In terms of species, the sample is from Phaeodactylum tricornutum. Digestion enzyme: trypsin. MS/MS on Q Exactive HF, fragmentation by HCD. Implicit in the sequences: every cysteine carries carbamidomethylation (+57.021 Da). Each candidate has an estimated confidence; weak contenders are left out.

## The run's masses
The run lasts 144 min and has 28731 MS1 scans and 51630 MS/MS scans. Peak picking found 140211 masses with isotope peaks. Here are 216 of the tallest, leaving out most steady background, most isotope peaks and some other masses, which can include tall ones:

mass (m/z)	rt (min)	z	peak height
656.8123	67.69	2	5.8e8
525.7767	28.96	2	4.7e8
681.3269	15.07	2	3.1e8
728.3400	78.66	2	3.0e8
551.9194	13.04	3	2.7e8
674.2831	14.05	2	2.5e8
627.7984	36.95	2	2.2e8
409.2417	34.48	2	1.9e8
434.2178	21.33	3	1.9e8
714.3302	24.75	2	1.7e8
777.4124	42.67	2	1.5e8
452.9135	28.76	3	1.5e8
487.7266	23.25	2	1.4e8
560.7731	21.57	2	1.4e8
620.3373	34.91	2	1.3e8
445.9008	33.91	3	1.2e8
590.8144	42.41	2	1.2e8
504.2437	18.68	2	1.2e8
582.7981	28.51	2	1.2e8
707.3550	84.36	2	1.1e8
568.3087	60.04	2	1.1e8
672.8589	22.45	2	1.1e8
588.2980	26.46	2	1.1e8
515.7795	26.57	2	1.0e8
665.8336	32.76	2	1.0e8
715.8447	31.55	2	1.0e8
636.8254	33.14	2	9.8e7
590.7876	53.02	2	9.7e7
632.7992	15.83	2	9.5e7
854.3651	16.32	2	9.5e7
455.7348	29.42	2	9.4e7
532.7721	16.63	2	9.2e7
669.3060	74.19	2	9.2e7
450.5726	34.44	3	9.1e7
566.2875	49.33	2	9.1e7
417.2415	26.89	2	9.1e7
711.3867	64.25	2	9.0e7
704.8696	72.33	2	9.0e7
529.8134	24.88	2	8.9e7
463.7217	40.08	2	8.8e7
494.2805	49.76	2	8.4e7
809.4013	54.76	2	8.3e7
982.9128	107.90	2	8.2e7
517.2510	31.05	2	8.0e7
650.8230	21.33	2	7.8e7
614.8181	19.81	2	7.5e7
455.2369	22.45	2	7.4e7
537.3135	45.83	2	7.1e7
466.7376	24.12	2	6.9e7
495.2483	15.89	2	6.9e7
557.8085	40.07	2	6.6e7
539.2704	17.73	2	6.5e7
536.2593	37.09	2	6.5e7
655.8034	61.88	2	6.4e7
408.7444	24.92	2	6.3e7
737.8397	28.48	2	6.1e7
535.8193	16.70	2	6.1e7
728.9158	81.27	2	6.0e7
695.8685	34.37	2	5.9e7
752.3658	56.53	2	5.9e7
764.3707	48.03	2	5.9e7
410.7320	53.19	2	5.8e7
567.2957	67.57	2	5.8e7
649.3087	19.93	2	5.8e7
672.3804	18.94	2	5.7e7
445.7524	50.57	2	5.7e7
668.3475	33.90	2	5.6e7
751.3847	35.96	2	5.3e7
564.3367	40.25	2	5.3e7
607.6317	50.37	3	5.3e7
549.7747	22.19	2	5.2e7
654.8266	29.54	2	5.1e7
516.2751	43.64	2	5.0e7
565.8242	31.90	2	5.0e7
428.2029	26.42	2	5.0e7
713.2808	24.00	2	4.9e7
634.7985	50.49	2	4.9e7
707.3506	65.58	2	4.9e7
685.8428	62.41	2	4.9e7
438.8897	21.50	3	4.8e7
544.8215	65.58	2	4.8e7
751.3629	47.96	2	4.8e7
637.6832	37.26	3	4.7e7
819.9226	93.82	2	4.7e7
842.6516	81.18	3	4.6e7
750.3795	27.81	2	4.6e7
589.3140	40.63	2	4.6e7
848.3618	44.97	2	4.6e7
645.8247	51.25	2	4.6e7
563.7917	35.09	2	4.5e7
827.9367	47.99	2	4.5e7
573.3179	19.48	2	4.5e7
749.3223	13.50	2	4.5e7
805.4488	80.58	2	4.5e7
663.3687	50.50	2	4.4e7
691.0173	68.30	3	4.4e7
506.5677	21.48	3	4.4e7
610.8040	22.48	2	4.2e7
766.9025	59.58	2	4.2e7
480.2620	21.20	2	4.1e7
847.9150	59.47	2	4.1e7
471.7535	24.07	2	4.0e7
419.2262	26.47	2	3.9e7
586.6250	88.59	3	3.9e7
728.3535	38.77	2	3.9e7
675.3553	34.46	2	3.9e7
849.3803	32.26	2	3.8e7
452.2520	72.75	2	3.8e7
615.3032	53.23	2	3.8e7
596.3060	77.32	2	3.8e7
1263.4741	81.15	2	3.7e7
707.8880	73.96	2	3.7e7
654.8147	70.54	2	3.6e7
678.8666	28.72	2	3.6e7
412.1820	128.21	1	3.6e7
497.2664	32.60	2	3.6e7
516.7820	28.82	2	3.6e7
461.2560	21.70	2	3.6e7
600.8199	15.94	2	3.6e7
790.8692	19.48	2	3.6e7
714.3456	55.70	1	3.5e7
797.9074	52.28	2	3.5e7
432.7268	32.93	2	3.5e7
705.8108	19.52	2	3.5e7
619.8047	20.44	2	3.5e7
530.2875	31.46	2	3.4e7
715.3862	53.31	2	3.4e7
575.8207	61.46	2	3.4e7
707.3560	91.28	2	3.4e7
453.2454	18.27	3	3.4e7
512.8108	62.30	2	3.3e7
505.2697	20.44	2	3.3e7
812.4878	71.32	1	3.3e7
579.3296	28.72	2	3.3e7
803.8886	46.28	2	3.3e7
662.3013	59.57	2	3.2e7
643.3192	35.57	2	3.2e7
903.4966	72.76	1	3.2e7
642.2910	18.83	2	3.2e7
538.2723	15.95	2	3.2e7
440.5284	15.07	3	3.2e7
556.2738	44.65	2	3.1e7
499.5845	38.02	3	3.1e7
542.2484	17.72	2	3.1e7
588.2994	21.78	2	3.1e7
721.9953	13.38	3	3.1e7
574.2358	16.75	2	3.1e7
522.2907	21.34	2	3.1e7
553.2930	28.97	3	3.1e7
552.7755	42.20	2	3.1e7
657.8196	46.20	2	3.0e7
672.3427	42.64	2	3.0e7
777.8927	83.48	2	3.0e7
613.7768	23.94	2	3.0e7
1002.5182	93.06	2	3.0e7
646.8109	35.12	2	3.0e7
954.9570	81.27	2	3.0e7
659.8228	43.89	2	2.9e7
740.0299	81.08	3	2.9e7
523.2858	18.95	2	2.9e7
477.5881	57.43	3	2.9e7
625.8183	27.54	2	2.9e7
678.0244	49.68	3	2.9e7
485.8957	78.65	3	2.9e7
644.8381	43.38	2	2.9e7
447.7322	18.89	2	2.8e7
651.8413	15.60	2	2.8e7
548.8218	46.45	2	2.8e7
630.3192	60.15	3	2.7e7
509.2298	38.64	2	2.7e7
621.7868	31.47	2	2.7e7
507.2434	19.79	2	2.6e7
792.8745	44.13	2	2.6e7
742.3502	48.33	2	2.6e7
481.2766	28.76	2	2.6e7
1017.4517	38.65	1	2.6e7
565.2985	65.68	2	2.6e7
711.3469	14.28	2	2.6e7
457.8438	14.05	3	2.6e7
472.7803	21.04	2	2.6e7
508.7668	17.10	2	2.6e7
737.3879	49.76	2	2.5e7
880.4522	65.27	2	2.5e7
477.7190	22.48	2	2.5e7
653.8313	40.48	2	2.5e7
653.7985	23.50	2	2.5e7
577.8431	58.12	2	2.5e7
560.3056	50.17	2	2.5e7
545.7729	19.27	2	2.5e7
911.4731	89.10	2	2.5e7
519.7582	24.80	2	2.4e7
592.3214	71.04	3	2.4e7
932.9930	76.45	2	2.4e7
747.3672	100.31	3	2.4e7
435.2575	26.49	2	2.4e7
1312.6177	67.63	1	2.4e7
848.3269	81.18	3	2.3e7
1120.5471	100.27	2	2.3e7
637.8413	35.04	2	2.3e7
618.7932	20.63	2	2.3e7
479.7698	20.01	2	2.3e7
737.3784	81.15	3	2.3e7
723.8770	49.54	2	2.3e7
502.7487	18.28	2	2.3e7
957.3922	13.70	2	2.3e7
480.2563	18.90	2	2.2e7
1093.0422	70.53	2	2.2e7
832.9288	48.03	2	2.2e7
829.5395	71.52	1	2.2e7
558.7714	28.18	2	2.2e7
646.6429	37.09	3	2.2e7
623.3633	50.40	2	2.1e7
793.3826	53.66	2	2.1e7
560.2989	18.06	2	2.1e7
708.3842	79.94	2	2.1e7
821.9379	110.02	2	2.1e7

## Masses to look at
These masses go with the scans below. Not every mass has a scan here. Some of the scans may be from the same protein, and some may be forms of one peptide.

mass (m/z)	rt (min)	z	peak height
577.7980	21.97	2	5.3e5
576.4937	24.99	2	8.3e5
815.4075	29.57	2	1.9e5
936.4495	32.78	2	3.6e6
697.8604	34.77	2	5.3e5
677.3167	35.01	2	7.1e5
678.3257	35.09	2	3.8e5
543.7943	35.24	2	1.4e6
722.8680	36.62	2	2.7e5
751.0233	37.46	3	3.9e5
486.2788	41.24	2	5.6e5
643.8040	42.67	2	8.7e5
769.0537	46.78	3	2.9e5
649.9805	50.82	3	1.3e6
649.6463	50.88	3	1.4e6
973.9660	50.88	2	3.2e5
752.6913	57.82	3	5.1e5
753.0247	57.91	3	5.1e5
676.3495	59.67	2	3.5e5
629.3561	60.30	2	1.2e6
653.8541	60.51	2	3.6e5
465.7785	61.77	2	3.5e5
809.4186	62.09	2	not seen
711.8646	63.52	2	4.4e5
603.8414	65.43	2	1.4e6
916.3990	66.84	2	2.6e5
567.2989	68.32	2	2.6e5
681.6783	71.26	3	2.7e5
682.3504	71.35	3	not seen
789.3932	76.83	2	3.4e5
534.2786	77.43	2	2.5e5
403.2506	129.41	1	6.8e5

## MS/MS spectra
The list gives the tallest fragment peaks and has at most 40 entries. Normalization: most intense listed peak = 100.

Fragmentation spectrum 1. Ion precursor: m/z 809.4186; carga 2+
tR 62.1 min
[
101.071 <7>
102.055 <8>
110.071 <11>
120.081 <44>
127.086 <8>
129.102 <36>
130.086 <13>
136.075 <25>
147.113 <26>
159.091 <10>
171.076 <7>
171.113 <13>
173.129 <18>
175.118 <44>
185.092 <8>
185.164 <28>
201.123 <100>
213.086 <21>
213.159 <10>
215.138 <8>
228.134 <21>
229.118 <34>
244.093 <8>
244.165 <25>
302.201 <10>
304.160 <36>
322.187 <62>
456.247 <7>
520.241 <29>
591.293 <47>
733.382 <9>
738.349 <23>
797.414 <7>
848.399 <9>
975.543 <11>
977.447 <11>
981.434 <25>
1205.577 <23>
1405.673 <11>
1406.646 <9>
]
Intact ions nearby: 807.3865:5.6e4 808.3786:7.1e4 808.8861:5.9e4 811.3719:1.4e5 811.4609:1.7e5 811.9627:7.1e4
Putative peptide: IVSLDLEDQTSIER (90%)
Protein: Acylphosphatase-like domain-containing protein (PTTT1_LOCUS39091, A0A8J9SB42)
What each peak is: immonium Q = 101.071, immonium E = 102.055, y1 = 175.118, a2 = 185.164, b2 = 213.159, y2 = 304.160, y6 = 733.382, y7 = 848.399, y8 = 977.447, y10 = 1205.577, y12 = 1405.673

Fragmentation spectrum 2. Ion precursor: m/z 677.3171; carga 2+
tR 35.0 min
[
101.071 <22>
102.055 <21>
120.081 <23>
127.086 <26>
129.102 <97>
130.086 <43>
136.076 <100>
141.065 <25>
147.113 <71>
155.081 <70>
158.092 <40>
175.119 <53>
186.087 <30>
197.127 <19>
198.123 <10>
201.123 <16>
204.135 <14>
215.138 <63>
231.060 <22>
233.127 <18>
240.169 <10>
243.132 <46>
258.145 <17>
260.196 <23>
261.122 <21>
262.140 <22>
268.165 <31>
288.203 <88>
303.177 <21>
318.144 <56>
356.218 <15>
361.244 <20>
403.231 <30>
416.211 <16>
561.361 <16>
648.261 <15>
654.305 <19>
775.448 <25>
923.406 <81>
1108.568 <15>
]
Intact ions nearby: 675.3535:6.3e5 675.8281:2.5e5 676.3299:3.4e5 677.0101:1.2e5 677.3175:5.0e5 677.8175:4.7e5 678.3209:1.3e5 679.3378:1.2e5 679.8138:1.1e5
Putative peptide: YPGLPGDSQYEK (85%); another sequence or form (15%)
Protein: O-acetylhomoserine (PHATRDRAFT_50964, B7G117)
What each peak is: immonium Q = 101.071, immonium E = 102.055, y1-H2O = 129.102, y1-NH3 = 130.086, immonium Y = 136.076, y1 = 147.113, a2 = 233.127, y2-H2O = 258.145, b2 = 261.122, internal PGL = 268.165, b3 = 318.144, internal PGDSQY = 648.261, y5 = 654.305, y8 = 923.406

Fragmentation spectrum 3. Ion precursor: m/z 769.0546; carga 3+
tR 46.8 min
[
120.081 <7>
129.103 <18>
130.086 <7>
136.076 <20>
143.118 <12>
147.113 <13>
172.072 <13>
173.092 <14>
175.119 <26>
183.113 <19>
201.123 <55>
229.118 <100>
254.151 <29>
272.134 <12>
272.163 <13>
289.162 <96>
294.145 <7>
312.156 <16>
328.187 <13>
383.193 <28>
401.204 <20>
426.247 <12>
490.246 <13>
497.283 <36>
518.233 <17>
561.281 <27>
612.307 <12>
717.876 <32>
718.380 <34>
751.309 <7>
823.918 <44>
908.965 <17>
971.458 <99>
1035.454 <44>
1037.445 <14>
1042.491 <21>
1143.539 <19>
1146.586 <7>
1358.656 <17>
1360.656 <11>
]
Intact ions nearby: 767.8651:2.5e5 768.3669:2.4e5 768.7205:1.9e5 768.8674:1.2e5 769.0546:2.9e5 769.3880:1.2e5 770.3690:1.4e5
Putative peptide: GNDSLAVPDGQGPPDRPIIDNR picked at isotope +2 (90%)
Protein: DUF6824 domain-containing protein (PHATRDRAFT_46499, B7G1F6)
What each peak is: b2 = 172.072, y1 = 175.119, y2-NH3 = 272.134, y2 = 289.162, internal VPD = 312.156, internal AVPD = 383.193, y13++ = 717.876, y13++ M+1 = 718.380, y15++ = 823.918, y17++ = 908.965, b11-NH3 = 1037.445

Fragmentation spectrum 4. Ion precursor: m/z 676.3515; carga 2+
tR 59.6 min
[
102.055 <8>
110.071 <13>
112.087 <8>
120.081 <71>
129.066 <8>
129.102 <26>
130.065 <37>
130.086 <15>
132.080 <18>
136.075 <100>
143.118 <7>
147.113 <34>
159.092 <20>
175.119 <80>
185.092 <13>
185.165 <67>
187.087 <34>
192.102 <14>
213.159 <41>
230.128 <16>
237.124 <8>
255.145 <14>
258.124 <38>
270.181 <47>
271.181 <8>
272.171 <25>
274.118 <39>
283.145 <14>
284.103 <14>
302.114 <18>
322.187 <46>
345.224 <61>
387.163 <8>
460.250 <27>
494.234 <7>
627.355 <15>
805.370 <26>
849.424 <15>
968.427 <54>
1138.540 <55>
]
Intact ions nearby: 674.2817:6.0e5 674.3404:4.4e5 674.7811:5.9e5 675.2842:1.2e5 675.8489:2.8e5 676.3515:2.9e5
Putative peptide: VLGLYETDDGLR picked at isotope +1 (99%)
Protein: Uncharacterized protein (PTTT1_LOCUS48181, A0A8J9TEN4)
What each peak is: immonium E = 102.055, immonium R-NH3 = 112.087, immonium Y = 136.075, y1 = 175.119, a2 = 185.165, b2 = 213.159, b3 = 270.181, y2-NH3 = 271.181, y3 = 345.224, y4 = 460.250, y7 = 805.370, y8 = 968.427, y10 = 1138.540

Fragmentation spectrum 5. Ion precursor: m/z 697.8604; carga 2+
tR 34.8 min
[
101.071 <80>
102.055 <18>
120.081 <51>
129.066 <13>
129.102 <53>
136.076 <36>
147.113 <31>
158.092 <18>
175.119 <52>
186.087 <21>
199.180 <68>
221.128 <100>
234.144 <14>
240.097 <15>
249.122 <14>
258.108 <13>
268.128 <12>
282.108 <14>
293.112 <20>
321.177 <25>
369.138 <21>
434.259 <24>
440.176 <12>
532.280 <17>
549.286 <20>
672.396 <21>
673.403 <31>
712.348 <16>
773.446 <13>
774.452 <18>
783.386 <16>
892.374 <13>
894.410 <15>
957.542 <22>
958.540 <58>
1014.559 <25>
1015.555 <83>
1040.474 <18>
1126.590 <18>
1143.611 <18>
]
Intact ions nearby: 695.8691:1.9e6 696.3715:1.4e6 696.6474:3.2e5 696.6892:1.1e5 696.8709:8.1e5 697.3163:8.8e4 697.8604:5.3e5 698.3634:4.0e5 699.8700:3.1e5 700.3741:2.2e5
Putative peptide: LIQEQAYDLSSK (99%)
Protein: Uncharacterized protein (PTTT1_LOCUS24777, A0A8J9X4A8)
What each peak is: immonium Q = 101.071, immonium E = 102.055, y1-H2O = 129.102, immonium Y = 136.076, y1 = 147.113, a2 = 199.180, y2 = 234.144, y3 = 321.177, y4 = 434.259, y5 = 549.286, y6 = 712.348, y7 = 783.386, y8-NH3 = 894.410

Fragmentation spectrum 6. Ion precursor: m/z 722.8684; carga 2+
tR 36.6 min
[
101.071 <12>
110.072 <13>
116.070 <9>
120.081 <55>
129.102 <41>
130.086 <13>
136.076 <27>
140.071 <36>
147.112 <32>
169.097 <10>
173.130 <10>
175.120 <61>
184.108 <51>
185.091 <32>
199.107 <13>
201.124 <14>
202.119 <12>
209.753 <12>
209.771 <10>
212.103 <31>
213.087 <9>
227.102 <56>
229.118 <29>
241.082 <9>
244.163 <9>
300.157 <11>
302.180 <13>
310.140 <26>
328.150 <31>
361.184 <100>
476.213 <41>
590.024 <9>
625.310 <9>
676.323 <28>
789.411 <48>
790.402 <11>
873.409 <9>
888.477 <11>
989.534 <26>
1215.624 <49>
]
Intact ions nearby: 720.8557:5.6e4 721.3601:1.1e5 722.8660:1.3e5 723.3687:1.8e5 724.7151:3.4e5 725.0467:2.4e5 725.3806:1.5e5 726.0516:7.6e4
Putative peptide: QTPETVLTVN(deam)GER (99%)
Protein: Uncharacterized protein (PTTT1_LOCUS48181, A0A8J9TEN4)
What each peak is: a1 = 101.071, internal TV-CO = 173.130, y1 = 175.120, internal TP = 199.107, internal TV = 201.124, a2 = 202.119, b2-H2O = 212.103, b2-NH3 = 213.087, internal PE = 227.102, b3-NH3 = 310.140, internal TPE = 328.150, y3 = 361.184, y4 = 476.213, y6 = 676.323, y7 = 789.411, y8 = 888.477, y9 = 989.534, y11 = 1215.624

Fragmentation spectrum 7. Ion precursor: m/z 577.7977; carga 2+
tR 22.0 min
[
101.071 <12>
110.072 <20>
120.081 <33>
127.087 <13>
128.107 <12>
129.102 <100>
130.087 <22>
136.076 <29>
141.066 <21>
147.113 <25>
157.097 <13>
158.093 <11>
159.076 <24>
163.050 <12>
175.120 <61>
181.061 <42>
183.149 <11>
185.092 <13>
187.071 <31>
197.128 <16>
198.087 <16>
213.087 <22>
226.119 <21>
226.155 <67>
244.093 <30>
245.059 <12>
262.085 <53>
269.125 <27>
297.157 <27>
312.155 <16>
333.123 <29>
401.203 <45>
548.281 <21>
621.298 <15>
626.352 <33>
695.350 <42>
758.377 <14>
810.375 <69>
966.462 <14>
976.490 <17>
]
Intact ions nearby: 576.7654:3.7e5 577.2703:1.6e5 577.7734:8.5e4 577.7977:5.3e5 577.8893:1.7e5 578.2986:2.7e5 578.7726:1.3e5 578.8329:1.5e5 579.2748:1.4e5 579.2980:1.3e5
Putative peptide: M(ox)NAPVPKPDVA (99%)
Protein: Uncharacterized protein (PTTT1_LOCUS48181, A0A8J9TEN4)
What each peak is: b2-CH4SO = 198.087, b2-NH3 = 245.059, b2 = 262.085, b3-CH4SO = 269.125, b3 = 333.123, y4 = 401.203, y6 = 626.352
Likely also present: ADGVDFSNTAR (2+), giving y1 = 175.120, b2 = 187.071, b3 = 244.093, y5 = 548.281, y6 = 695.350, y7 = 810.375, y9 = 966.462

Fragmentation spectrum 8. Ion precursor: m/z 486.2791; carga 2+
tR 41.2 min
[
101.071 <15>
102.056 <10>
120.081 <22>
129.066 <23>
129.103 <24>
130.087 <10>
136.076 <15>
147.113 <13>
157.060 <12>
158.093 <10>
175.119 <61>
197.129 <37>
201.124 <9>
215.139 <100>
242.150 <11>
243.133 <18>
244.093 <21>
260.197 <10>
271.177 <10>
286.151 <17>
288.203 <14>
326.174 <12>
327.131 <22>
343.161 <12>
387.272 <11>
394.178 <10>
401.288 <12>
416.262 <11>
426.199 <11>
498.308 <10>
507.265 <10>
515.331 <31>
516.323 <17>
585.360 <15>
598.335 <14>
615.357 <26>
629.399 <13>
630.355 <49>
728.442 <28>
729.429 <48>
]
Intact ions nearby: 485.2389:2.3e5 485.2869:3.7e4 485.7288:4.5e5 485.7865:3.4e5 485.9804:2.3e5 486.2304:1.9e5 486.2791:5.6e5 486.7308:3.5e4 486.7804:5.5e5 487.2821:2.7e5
Putative peptide: EIVDQVLR (99%)
Protein: DUF6824 domain-containing protein (PHATRDRAFT_46499, B7G1F6)
What each peak is: immonium Q = 101.071, a1 = 102.056, y1-NH3 = 158.093, y1 = 175.119, a2 = 215.139, b2 = 243.133, internal DQ = 244.093, y2-NH3 = 271.177, y2 = 288.203, internal VDQ = 343.161, y3 = 387.272, y4-NH3 = 498.308, y4 = 515.331, y5 = 630.355, y6 = 729.429

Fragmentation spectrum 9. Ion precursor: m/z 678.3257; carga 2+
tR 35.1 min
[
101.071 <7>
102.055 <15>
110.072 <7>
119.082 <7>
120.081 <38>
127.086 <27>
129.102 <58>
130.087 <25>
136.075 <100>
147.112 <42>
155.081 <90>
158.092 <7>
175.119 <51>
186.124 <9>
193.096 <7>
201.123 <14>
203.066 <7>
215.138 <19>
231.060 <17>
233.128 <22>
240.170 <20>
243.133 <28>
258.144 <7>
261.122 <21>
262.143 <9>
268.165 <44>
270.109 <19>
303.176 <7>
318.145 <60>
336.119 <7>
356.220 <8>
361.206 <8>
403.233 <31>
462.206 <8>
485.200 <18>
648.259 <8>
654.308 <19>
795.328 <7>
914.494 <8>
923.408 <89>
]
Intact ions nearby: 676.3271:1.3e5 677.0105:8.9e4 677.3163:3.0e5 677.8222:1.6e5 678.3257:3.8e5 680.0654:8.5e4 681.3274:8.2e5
Putative peptide: YPGLPGDSQYEK picked at isotope +2 (75%); another sequence or form (25%)
Protein: O-acetylhomoserine (PHATRDRAFT_50964, B7G117), if the peptide is right
What each peak is: immonium Q = 101.071, immonium E = 102.055, y1-H2O = 129.102, y1-NH3 = 130.087, immonium Y = 136.075, y1 = 147.112, a2 = 233.128, y2-H2O = 258.144, b2 = 261.122, internal PGL = 268.165, internal PGD = 270.109, b3 = 318.145, y8++ = 462.206, internal PGDSQ = 485.200, internal PGDSQY = 648.259, y5 = 654.308, y8 = 923.408

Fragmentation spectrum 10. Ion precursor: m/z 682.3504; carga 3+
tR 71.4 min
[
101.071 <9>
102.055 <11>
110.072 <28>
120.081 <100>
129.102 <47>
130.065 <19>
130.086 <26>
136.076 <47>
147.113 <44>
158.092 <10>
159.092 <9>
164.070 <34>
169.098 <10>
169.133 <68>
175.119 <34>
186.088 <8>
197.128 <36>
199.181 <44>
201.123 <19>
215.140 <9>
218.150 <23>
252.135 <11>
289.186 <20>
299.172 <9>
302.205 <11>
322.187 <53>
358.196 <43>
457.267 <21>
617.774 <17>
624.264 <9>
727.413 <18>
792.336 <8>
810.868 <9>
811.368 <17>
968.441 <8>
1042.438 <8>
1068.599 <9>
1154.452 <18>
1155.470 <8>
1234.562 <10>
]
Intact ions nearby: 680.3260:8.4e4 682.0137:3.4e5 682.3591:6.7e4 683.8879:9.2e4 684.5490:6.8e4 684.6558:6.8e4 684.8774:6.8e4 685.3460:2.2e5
Putative peptide: LLPVTDAVHEYCNEIAAK picked at isotope +2 (90%)
Protein: threonine--tRNA ligase (PHATR_33493, B5Y5F7)
What each peak is: immonium E = 102.055, immonium H = 110.072, y1-H2O = 129.102, y1-NH3 = 130.086, immonium Y = 136.076, y1 = 147.113, a2 = 199.181, y2-NH3 = 201.123, y2 = 218.150, y3 = 289.186, y10++ = 617.774, y14++ = 810.868, y14++ M+1 = 811.368, y8 = 968.441, y10 = 1234.562

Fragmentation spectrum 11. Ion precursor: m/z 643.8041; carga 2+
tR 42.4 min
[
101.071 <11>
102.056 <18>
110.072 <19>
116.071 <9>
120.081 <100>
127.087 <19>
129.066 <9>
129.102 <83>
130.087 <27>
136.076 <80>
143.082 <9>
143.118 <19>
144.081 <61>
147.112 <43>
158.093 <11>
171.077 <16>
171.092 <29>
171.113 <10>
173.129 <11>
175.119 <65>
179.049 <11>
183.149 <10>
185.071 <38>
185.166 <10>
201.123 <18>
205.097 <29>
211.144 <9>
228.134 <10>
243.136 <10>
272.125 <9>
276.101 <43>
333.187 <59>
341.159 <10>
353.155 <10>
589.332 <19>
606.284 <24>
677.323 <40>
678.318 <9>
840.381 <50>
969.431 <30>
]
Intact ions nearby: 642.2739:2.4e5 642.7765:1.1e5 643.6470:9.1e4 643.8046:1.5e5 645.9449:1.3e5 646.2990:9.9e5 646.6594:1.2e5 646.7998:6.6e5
Putative peptide: FGLEYASADGTR (99%)
Protein: threonine--tRNA ligase (PHATR_33493, B5Y5F7)
What each peak is: immonium E = 102.056, immonium F = 120.081, immonium Y = 136.076, internal GL-CO = 143.118, y1-NH3 = 158.093, internal GL = 171.113, y1 = 175.119, b2 = 205.097, internal LE = 243.136, y3 = 333.187, y6 = 606.284, y7 = 677.323, y8 = 840.381, y9 = 969.431

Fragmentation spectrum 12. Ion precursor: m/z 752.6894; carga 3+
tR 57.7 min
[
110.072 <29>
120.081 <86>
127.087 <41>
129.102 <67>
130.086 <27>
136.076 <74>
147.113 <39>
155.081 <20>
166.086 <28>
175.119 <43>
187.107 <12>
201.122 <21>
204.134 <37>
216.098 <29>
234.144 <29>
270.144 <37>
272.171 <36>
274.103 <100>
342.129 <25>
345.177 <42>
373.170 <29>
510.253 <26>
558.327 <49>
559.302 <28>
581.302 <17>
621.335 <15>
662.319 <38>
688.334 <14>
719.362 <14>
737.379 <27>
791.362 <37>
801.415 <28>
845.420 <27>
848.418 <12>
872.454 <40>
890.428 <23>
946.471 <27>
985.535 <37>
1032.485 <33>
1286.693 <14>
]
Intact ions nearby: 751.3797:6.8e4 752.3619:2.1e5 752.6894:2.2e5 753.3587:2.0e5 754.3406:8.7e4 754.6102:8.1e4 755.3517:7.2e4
Putative peptide: HQLELFEAGPEDVESNTQGR (90%)
Protein: Uncharacterized protein (PTTT1_LOCUS48181, A0A8J9TEN4)
What each peak is: immonium H = 110.072, immonium F = 120.081, y1 = 175.119, internal PED = 342.129, b5 = 621.335, y6 = 662.319, y7 = 791.362, y8 = 890.428
Likely also present: TGDVVGAWCPSGIGK (2+), giving y1 = 147.113, y2 = 204.134, b3 = 274.103, b4 = 373.170, y6 = 558.327, y10 = 1032.485

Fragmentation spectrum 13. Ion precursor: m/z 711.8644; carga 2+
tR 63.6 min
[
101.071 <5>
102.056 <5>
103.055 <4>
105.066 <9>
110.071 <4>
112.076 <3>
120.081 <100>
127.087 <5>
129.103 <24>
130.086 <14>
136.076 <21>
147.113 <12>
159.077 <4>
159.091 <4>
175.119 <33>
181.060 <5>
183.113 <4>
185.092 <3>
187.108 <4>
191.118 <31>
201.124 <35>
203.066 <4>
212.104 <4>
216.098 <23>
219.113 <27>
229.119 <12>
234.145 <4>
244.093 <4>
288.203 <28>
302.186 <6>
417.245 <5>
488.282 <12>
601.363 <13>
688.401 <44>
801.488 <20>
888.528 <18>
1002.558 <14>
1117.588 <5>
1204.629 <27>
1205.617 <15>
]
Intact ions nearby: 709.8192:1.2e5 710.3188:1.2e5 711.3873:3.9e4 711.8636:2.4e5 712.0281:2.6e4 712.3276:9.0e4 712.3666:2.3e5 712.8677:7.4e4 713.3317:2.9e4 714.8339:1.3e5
Putative peptide: FASDNSLSIAELR (99%)
Protein: DUF6824 domain-containing protein (PHATRDRAFT_46499, B7G1F6)
What each peak is: immonium E = 102.056, immonium F = 120.081, internal AS = 159.077, y1 = 175.119, internal SL-H2O = 183.113, a2 = 191.118, internal SL = 201.124, internal SD = 203.066, b2 = 219.113, y2 = 288.203, y3 = 417.245, y4 = 488.282, y5 = 601.363, y6 = 688.401, y7 = 801.488, y8 = 888.528, y9 = 1002.558, y10 = 1117.588, y11 = 1204.629

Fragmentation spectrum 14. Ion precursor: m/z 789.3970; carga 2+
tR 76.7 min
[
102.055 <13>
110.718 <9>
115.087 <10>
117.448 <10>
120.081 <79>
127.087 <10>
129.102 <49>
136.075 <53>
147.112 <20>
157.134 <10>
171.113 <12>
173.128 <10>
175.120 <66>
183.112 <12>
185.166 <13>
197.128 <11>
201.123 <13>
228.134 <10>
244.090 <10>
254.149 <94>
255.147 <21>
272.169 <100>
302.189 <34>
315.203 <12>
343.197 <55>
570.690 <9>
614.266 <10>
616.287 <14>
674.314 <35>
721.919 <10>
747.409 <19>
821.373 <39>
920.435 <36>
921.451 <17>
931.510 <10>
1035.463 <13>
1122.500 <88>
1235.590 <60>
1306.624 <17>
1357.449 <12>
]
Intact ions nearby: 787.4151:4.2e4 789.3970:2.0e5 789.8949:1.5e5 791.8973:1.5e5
Putative peptide: ASLAISDVFSGEEPR (99%)
Protein: DUF6824 domain-containing protein (PHATRDRAFT_46499, B7G1F6)
What each peak is: immonium E = 102.055, immonium F = 120.081, internal SL-CO = 173.128, y1 = 175.120, internal SL-H2O = 183.112, internal SL = 201.123, b3-H2O = 254.149, y2-NH3 = 255.147, y2 = 272.169, a4 = 315.203, b4 = 343.197, y6 = 674.314, y7 = 821.373, y8 = 920.435, y9 = 1035.463, y10 = 1122.500, y11 = 1235.590, b13 = 1306.624

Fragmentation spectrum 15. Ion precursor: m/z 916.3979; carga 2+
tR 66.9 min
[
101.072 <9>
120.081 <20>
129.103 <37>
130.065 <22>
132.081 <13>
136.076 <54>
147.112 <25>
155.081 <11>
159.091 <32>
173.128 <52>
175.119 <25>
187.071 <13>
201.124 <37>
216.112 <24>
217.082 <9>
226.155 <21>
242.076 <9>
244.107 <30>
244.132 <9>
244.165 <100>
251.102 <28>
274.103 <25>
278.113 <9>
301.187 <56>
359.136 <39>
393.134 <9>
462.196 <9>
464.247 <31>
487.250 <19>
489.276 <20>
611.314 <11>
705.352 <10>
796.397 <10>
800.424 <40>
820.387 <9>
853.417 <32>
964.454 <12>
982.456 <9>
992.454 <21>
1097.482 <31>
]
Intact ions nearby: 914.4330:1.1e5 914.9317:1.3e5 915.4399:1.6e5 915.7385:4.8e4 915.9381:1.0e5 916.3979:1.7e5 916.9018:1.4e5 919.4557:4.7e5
Putative peptide: GWDYNVDEGGGAFYGPK (99%)
Protein: threonine--tRNA ligase (PHATR_33493, B5Y5F7)
What each peak is: immonium F = 120.081, y1-H2O = 129.103, immonium Y = 136.076, y1 = 147.112, internal GP = 155.081, immonium W = 159.091, internal EG = 187.071, a2 = 216.112, y2-H2O = 226.155, b2 = 244.107, y2 = 244.165, internal YN = 278.113, y3 = 301.187, b3 = 359.136, y4 = 464.247, y5 = 611.314, y8 = 796.397, y9 = 853.417, y10-H2O = 964.454, y10 = 982.456, y11 = 1097.482

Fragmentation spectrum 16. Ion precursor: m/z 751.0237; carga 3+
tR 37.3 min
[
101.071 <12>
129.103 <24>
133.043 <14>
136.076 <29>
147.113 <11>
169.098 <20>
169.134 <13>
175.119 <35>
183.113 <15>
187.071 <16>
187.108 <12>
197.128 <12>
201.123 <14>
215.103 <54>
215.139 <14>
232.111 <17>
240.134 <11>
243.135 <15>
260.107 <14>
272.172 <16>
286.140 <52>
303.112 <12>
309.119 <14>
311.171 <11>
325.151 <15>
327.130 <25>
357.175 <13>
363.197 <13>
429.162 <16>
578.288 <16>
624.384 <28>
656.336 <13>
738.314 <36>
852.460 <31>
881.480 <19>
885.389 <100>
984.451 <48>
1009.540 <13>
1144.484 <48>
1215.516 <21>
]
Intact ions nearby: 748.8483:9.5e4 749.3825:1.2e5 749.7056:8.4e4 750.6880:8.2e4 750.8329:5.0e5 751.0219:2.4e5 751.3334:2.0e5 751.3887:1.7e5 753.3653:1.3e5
Putative peptide: EVNVNDPSEDLGEPVATEHAK picked at isotope +1 (60%); another sequence or form (40%)
Protein: DNA-directed RNA polymerase subunit beta (PHATRDRAFT_11441, B7FVG3), if the peptide is right
What each peak is: y1-H2O = 129.103, y1 = 147.113, a2 = 201.123, b3-H2O = 325.151, y6 = 656.336, y8 = 852.460

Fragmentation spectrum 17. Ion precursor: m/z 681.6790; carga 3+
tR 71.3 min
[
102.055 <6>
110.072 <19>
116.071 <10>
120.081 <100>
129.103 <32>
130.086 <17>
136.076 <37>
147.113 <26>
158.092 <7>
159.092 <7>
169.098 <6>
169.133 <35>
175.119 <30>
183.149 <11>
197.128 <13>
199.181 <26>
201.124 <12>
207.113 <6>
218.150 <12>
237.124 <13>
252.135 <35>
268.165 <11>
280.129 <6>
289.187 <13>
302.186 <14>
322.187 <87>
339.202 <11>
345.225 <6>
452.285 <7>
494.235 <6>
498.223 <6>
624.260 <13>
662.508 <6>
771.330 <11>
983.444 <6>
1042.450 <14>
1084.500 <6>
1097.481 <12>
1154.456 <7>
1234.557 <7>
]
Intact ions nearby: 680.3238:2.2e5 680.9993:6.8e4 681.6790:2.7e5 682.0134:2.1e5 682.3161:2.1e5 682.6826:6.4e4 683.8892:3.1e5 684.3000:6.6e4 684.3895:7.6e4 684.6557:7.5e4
Putative peptide: LLPVTDAVHEYCNEIAAK (90%)
Protein: threonine--tRNA ligase (PHATR_33493, B5Y5F7)
What each peak is: immonium E = 102.055, immonium H = 110.072, y1-H2O = 129.103, y1-NH3 = 130.086, immonium Y = 136.076, y1 = 147.113, a2 = 199.181, y2-NH3 = 201.124, y2 = 218.150, y3 = 289.187, y9 = 1097.481, y10 = 1234.557

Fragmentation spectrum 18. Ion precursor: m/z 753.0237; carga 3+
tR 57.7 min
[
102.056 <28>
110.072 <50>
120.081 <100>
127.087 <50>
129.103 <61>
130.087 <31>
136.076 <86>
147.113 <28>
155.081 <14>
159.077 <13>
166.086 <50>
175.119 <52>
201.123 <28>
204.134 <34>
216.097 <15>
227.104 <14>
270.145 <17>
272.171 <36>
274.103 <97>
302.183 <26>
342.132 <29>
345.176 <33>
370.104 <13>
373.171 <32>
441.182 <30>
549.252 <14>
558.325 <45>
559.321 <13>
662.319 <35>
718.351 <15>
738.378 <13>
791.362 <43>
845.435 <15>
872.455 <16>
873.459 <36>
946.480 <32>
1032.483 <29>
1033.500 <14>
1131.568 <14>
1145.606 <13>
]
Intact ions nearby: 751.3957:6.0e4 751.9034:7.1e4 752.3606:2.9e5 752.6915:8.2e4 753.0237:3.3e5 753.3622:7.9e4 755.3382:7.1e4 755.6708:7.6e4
Putative peptide: HQLELFEAGPEDVESNTQGR picked at isotope +1 (50%); another sequence or form (50%)
Protein: Uncharacterized protein (PTTT1_LOCUS48181, A0A8J9TEN4), if the peptide is right
What each peak is: immonium E = 102.056, immonium H = 110.072, immonium F = 120.081, y1 = 175.119, internal PED = 342.132, y6 = 662.319, y7 = 791.362, b19-H2O++ = 1032.483

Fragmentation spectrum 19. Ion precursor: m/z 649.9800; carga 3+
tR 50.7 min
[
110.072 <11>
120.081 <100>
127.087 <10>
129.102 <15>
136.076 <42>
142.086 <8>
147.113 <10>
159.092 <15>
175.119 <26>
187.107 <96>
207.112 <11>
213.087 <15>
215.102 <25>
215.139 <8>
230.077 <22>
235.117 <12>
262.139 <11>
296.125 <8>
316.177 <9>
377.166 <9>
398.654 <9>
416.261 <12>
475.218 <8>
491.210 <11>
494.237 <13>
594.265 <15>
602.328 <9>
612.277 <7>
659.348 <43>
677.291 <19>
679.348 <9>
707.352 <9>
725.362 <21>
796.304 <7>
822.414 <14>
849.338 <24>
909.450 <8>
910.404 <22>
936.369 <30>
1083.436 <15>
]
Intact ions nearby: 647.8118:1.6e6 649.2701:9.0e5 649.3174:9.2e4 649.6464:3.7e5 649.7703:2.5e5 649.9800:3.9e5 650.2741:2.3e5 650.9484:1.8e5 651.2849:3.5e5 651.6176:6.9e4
Putative peptide: HPVYDIPDTSYGGEAGLR picked at isotope +1 (99%)
Protein: O-acetylhomoserine (PHATRDRAFT_50964, B7G117)
What each peak is: immonium H = 110.072, immonium Y = 136.076, y1 = 175.119, b2 = 235.117, b3-H2O = 316.177, y4 = 416.261, internal PVYD = 475.218, b5-H2O = 594.265, y6 = 602.328, b5 = 612.277, y7 = 659.348, b6-H2O = 707.352, b6 = 725.362, b7 = 822.414, y9 = 909.450

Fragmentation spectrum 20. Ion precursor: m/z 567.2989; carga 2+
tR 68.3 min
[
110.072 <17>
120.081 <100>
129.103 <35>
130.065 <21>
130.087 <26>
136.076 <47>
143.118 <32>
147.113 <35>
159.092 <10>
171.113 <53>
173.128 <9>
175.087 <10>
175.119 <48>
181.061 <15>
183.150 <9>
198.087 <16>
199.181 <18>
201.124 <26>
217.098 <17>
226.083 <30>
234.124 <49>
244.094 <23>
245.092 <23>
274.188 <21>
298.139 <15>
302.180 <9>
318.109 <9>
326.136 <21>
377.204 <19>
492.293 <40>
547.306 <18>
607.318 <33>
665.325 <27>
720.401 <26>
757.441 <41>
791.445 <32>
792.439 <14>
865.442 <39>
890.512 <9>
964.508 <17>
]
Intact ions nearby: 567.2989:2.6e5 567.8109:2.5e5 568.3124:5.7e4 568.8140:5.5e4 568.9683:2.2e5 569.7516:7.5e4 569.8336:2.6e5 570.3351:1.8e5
Putative peptide: QDVALDFIGR (99%)
Protein: DNA-directed RNA polymerase subunit beta (PHATRDRAFT_11441, B7FVG3)
What each peak is: immonium F = 120.081, y1 = 175.119, b2-H2O = 226.083, b2 = 244.094, b3-NH3 = 326.136, y4 = 492.293, y5 = 607.318, y6 = 720.401, y7 = 791.445, y8 = 890.512

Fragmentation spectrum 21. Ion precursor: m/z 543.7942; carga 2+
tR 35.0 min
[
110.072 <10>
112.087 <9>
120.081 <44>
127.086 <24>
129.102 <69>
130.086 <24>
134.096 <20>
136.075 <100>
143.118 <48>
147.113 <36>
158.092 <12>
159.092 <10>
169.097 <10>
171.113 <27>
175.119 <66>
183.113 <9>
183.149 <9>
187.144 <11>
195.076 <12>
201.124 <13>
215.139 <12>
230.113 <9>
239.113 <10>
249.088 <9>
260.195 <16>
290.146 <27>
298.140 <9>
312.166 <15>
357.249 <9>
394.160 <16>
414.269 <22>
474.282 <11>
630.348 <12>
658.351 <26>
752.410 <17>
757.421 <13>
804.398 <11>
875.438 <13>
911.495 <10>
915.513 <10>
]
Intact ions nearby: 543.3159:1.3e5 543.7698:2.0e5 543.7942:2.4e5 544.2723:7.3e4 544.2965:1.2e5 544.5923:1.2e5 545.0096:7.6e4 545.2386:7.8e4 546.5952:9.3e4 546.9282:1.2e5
Putative peptide: TAEGKADGPLK (75%); another sequence or form (25%)
Protein: Tetratricopeptide repeat protein (PHATRDRAFT_41004, B7GD12), if the peptide is right
What each peak is: y1-H2O = 129.102, y1-NH3 = 130.086, y1 = 147.113, y2 = 260.195, y3 = 357.249, y4 = 414.269

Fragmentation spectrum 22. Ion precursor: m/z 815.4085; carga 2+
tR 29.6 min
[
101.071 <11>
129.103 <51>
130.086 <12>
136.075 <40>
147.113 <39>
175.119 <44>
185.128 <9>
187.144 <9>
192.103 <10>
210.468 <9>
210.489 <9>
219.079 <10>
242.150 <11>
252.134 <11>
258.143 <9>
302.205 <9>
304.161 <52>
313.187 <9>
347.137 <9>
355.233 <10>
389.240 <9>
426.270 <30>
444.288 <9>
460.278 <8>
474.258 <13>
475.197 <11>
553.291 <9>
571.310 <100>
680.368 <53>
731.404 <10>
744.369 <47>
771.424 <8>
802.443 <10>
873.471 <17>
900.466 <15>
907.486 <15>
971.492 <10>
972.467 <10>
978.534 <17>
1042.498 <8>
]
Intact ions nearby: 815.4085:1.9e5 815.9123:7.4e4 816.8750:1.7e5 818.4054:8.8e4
Putative peptide: M(ox)AQQIAAGVPPEM(ox)VR (99%)
Protein: O-acetylhomoserine (PHATRDRAFT_50964, B7G117)
What each peak is: immonium Q = 101.071, y1 = 175.119, b2 = 219.079, b3 = 347.137, b4 = 475.197, y6-CH4SO = 680.368, y6 = 744.369, y8 = 900.466, y9 = 971.492, y10-CH4SO = 978.534

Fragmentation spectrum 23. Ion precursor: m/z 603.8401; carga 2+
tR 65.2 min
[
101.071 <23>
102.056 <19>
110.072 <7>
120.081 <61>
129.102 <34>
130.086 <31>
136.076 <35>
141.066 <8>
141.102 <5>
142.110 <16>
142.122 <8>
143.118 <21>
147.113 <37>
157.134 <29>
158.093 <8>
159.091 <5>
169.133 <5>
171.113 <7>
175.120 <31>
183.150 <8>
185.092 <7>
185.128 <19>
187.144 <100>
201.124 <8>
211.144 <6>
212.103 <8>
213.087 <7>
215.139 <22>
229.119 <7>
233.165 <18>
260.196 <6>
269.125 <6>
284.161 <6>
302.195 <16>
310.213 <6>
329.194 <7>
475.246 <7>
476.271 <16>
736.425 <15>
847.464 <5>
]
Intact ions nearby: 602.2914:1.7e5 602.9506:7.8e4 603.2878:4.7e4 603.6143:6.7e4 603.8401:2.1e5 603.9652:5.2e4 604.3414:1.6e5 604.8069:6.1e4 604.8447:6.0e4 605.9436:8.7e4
Putative peptide: LAGTQFIDTLK (99%)
Protein: O-acetylhomoserine (PHATRDRAFT_50964, B7G117)
What each peak is: immonium Q = 101.071, immonium F = 120.081, y1-H2O = 129.102, y1-NH3 = 130.086, y1 = 147.113, a2 = 157.134, b2 = 185.128, y2 = 260.196, y4 = 476.271, y6 = 736.425, y7-NH3 = 847.464

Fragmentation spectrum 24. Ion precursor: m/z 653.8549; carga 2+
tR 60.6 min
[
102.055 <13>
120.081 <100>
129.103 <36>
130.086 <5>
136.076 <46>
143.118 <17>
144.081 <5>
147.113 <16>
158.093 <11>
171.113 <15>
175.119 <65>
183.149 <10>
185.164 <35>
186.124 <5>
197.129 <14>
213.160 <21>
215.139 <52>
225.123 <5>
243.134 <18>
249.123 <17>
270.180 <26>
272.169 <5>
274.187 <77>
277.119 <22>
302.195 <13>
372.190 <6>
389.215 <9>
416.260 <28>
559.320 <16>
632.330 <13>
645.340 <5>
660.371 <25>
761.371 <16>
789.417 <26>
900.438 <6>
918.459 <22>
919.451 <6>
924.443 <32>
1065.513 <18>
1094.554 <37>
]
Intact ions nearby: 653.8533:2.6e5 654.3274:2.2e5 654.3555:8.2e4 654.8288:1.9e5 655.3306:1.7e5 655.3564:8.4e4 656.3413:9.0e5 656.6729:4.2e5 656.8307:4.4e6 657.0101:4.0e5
Putative peptide: VLGLYETDAGLR (99%)
Protein: a variant or close relative of Uncharacterized protein (PTTT1_LOCUS48181, A0A8J9TEN4)
What each peak is: immonium E = 102.055, immonium Y = 136.076, y1-NH3 = 158.093, y1 = 175.119, a2 = 185.164, b2 = 213.160, b3 = 270.180, y7-H2O++ = 372.190, y4 = 416.260, y6 = 632.330, precursor-NH3++ = 645.340, y7 = 761.371, y8 = 924.443, y10 = 1094.554

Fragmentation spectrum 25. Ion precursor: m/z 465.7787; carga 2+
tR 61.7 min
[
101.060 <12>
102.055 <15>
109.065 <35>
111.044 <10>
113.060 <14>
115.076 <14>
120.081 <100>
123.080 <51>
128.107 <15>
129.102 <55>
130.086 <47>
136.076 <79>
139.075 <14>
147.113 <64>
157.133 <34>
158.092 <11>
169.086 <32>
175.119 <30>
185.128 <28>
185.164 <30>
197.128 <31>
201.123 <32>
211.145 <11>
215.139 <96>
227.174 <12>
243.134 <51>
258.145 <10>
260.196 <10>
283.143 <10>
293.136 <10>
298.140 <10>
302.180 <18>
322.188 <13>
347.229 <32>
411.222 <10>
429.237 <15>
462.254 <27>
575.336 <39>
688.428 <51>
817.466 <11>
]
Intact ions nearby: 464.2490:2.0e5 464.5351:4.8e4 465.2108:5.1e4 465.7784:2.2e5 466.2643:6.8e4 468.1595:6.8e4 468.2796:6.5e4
Putative peptide: LEILDSIK (99%)
Protein: threonine--tRNA ligase (PHATR_33493, B5Y5F7)
What each peak is: immonium E = 102.055, y1-H2O = 129.102, y1-NH3 = 130.086, y1 = 147.113, a2 = 215.139, b2 = 243.134, y2 = 260.196, y3 = 347.229, internal ILDS = 429.237, y4 = 462.254, y5 = 575.336, y6 = 688.428, y7 = 817.466

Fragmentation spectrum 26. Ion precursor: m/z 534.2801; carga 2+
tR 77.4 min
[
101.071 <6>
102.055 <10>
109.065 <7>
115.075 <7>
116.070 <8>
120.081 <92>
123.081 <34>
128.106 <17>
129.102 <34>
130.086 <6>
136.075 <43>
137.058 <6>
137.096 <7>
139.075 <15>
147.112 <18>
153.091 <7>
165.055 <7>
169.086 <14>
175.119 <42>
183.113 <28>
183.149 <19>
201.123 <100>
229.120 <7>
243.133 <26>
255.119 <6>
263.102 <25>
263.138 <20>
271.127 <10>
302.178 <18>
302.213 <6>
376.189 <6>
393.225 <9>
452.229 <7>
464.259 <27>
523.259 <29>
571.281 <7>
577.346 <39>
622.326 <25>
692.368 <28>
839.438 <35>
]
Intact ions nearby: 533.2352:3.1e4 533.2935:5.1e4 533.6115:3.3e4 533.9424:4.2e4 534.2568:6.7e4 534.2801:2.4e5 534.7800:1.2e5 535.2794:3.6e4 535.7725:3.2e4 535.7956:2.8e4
Putative peptide: EVFDLAFAR (99%)
Protein: Uncharacterized protein (PHATRDRAFT_21794, B7G4D5)
What each peak is: a1 = 102.055, immonium F = 120.081, y1 = 175.119, a2 = 201.123, b2 = 229.120, internal FD = 263.102, b3 = 376.189, y3 = 393.225, y4 = 464.259, y5 = 577.346, y6 = 692.368, y7 = 839.438

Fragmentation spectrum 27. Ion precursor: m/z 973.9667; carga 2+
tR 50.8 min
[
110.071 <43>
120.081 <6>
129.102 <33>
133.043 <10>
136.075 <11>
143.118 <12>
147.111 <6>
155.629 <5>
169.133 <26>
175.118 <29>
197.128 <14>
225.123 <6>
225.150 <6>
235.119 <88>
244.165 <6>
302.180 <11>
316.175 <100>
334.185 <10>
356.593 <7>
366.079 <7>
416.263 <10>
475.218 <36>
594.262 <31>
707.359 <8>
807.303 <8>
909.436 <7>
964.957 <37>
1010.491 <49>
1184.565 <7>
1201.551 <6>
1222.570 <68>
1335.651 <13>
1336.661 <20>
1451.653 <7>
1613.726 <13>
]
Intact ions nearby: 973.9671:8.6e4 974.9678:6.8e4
Putative peptide: HPVYDIPDTSYGGEAGLR (90%)
Protein: O-acetylhomoserine (PHATRDRAFT_50964, B7G117)
What each peak is: immonium H = 110.071, immonium Y = 136.075, internal PV-CO = 169.133, y1 = 175.118, internal PV = 197.128, b2 = 235.119, b3-H2O = 316.175, b3 = 334.185, y4 = 416.263, internal PVYD = 475.218, b5-H2O = 594.262, b6-H2O = 707.359, y9 = 909.436, precursor-H2O++ = 964.957, y10 = 1010.491, y12 = 1222.570, y13 = 1335.651, y13 M+1 = 1336.661, y15 = 1613.726

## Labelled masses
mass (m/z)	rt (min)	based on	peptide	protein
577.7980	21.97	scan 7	M(ox)NAPVPKPDVA	Uncharacterized protein (A0A8J9TEN4)
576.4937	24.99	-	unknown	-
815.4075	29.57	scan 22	M(ox)AQQIAAGVPPEM(ox)VR	O-acetylhomoserine (B7G117)
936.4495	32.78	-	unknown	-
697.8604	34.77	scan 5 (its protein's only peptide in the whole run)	LIQEQAYDLSSK	Uncharacterized protein (A0A8J9X4A8) (rests on one peptide)
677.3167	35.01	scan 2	YPGLPGDSQYEK	O-acetylhomoserine (B7G117)
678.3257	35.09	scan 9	YPGLPGDSQYEK picked at isotope +2 (uncertain)	O-acetylhomoserine (B7G117), if the peptide is right
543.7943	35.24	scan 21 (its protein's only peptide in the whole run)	TAEGKADGPLK (uncertain)	Tetratricopeptide repeat protein (B7GD12), if the peptide is right (rests on one peptide)
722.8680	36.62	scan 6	QTPETVLTVN(deam)GER	Uncharacterized protein (A0A8J9TEN4)
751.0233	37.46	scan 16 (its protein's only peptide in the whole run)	EVNVNDPSEDLGEPVATEHAK picked at isotope +1 (uncertain)	DNA-directed RNA polymerase subunit beta (B7FVG3), if the peptide is right (rests on one peptide)
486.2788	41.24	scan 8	EIVDQVLR	DUF6824 domain-containing protein (B7G1F6)
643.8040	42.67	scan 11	FGLEYASADGTR	threonine--tRNA ligase (B5Y5F7)
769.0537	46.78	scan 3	GNDSLAVPDGQGPPDRPIIDNR picked at isotope +2	DUF6824 domain-containing protein (B7G1F6)
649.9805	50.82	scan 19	HPVYDIPDTSYGGEAGLR picked at isotope +1	O-acetylhomoserine (B7G117)
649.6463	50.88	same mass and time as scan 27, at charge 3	HPVYDIPDTSYGGEAGLR	O-acetylhomoserine (B7G117)
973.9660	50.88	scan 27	HPVYDIPDTSYGGEAGLR	O-acetylhomoserine (B7G117)
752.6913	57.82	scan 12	HQLELFEAGPEDVESNTQGR	Uncharacterized protein (A0A8J9TEN4)
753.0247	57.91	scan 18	HQLELFEAGPEDVESNTQGR picked at isotope +1 (only a guess)	Uncharacterized protein (A0A8J9TEN4), if the peptide is right
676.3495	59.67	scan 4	VLGLYETDDGLR picked at isotope +1	Uncharacterized protein (A0A8J9TEN4)
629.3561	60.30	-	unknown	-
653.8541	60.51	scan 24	VLGLYETDAGLR	a variant or close relative of Uncharacterized protein (A0A8J9TEN4)
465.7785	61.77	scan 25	LEILDSIK	threonine--tRNA ligase (B5Y5F7)
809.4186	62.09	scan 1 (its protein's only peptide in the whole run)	IVSLDLEDQTSIER	Acylphosphatase-like domain-containing protein (A0A8J9SB42) (rests on one peptide)
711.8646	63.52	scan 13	FASDNSLSIAELR	DUF6824 domain-containing protein (B7G1F6)
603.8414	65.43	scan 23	LAGTQFIDTLK	O-acetylhomoserine (B7G117)
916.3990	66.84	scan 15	GWDYNVDEGGGAFYGPK	threonine--tRNA ligase (B5Y5F7)
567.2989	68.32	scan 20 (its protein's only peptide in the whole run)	QDVALDFIGR	DNA-directed RNA polymerase subunit beta (B7FVG3) (rests on one peptide)
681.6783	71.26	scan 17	LLPVTDAVHEYCNEIAAK	threonine--tRNA ligase (B5Y5F7)
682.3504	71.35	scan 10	LLPVTDAVHEYCNEIAAK picked at isotope +2	threonine--tRNA ligase (B5Y5F7)
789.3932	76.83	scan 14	ASLAISDVFSGEEPR	DUF6824 domain-containing protein (B7G1F6)
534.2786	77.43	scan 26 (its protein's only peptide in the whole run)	EVFDLAFAR	Uncharacterized protein (B7G4D5) (rests on one peptide)
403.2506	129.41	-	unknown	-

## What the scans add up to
- Scans 2, 19, 22, 23 and 27: 4 peptides of O-acetylhomoserine (PHATRDRAFT_50964, B7G117). These scans cover residues 241-258, 332-343, 367-377 and 405-419 of its 443 residues. Scan 9 may belong here too.
- Scans 3, 8, 13 and 14: 4 peptides of DUF6824 domain-containing protein (PHATRDRAFT_46499, B7G1F6). These scans cover residues 185-192, 387-401, 493-514 and 536-548 of its 669 residues.
- Scans 4, 6, 7, 12 and 24: 5 peptides of Uncharacterized protein (PTTT1_LOCUS48181, A0A8J9TEN4) or of its close relatives. Scan 18 may belong here too.
- Scans 10, 11, 15, 17 and 25: 4 peptides of threonine--tRNA ligase (PHATR_33493, B5Y5F7). These scans cover residues 184-191, 479-495, 523-534 and 574-591 of its 684 residues.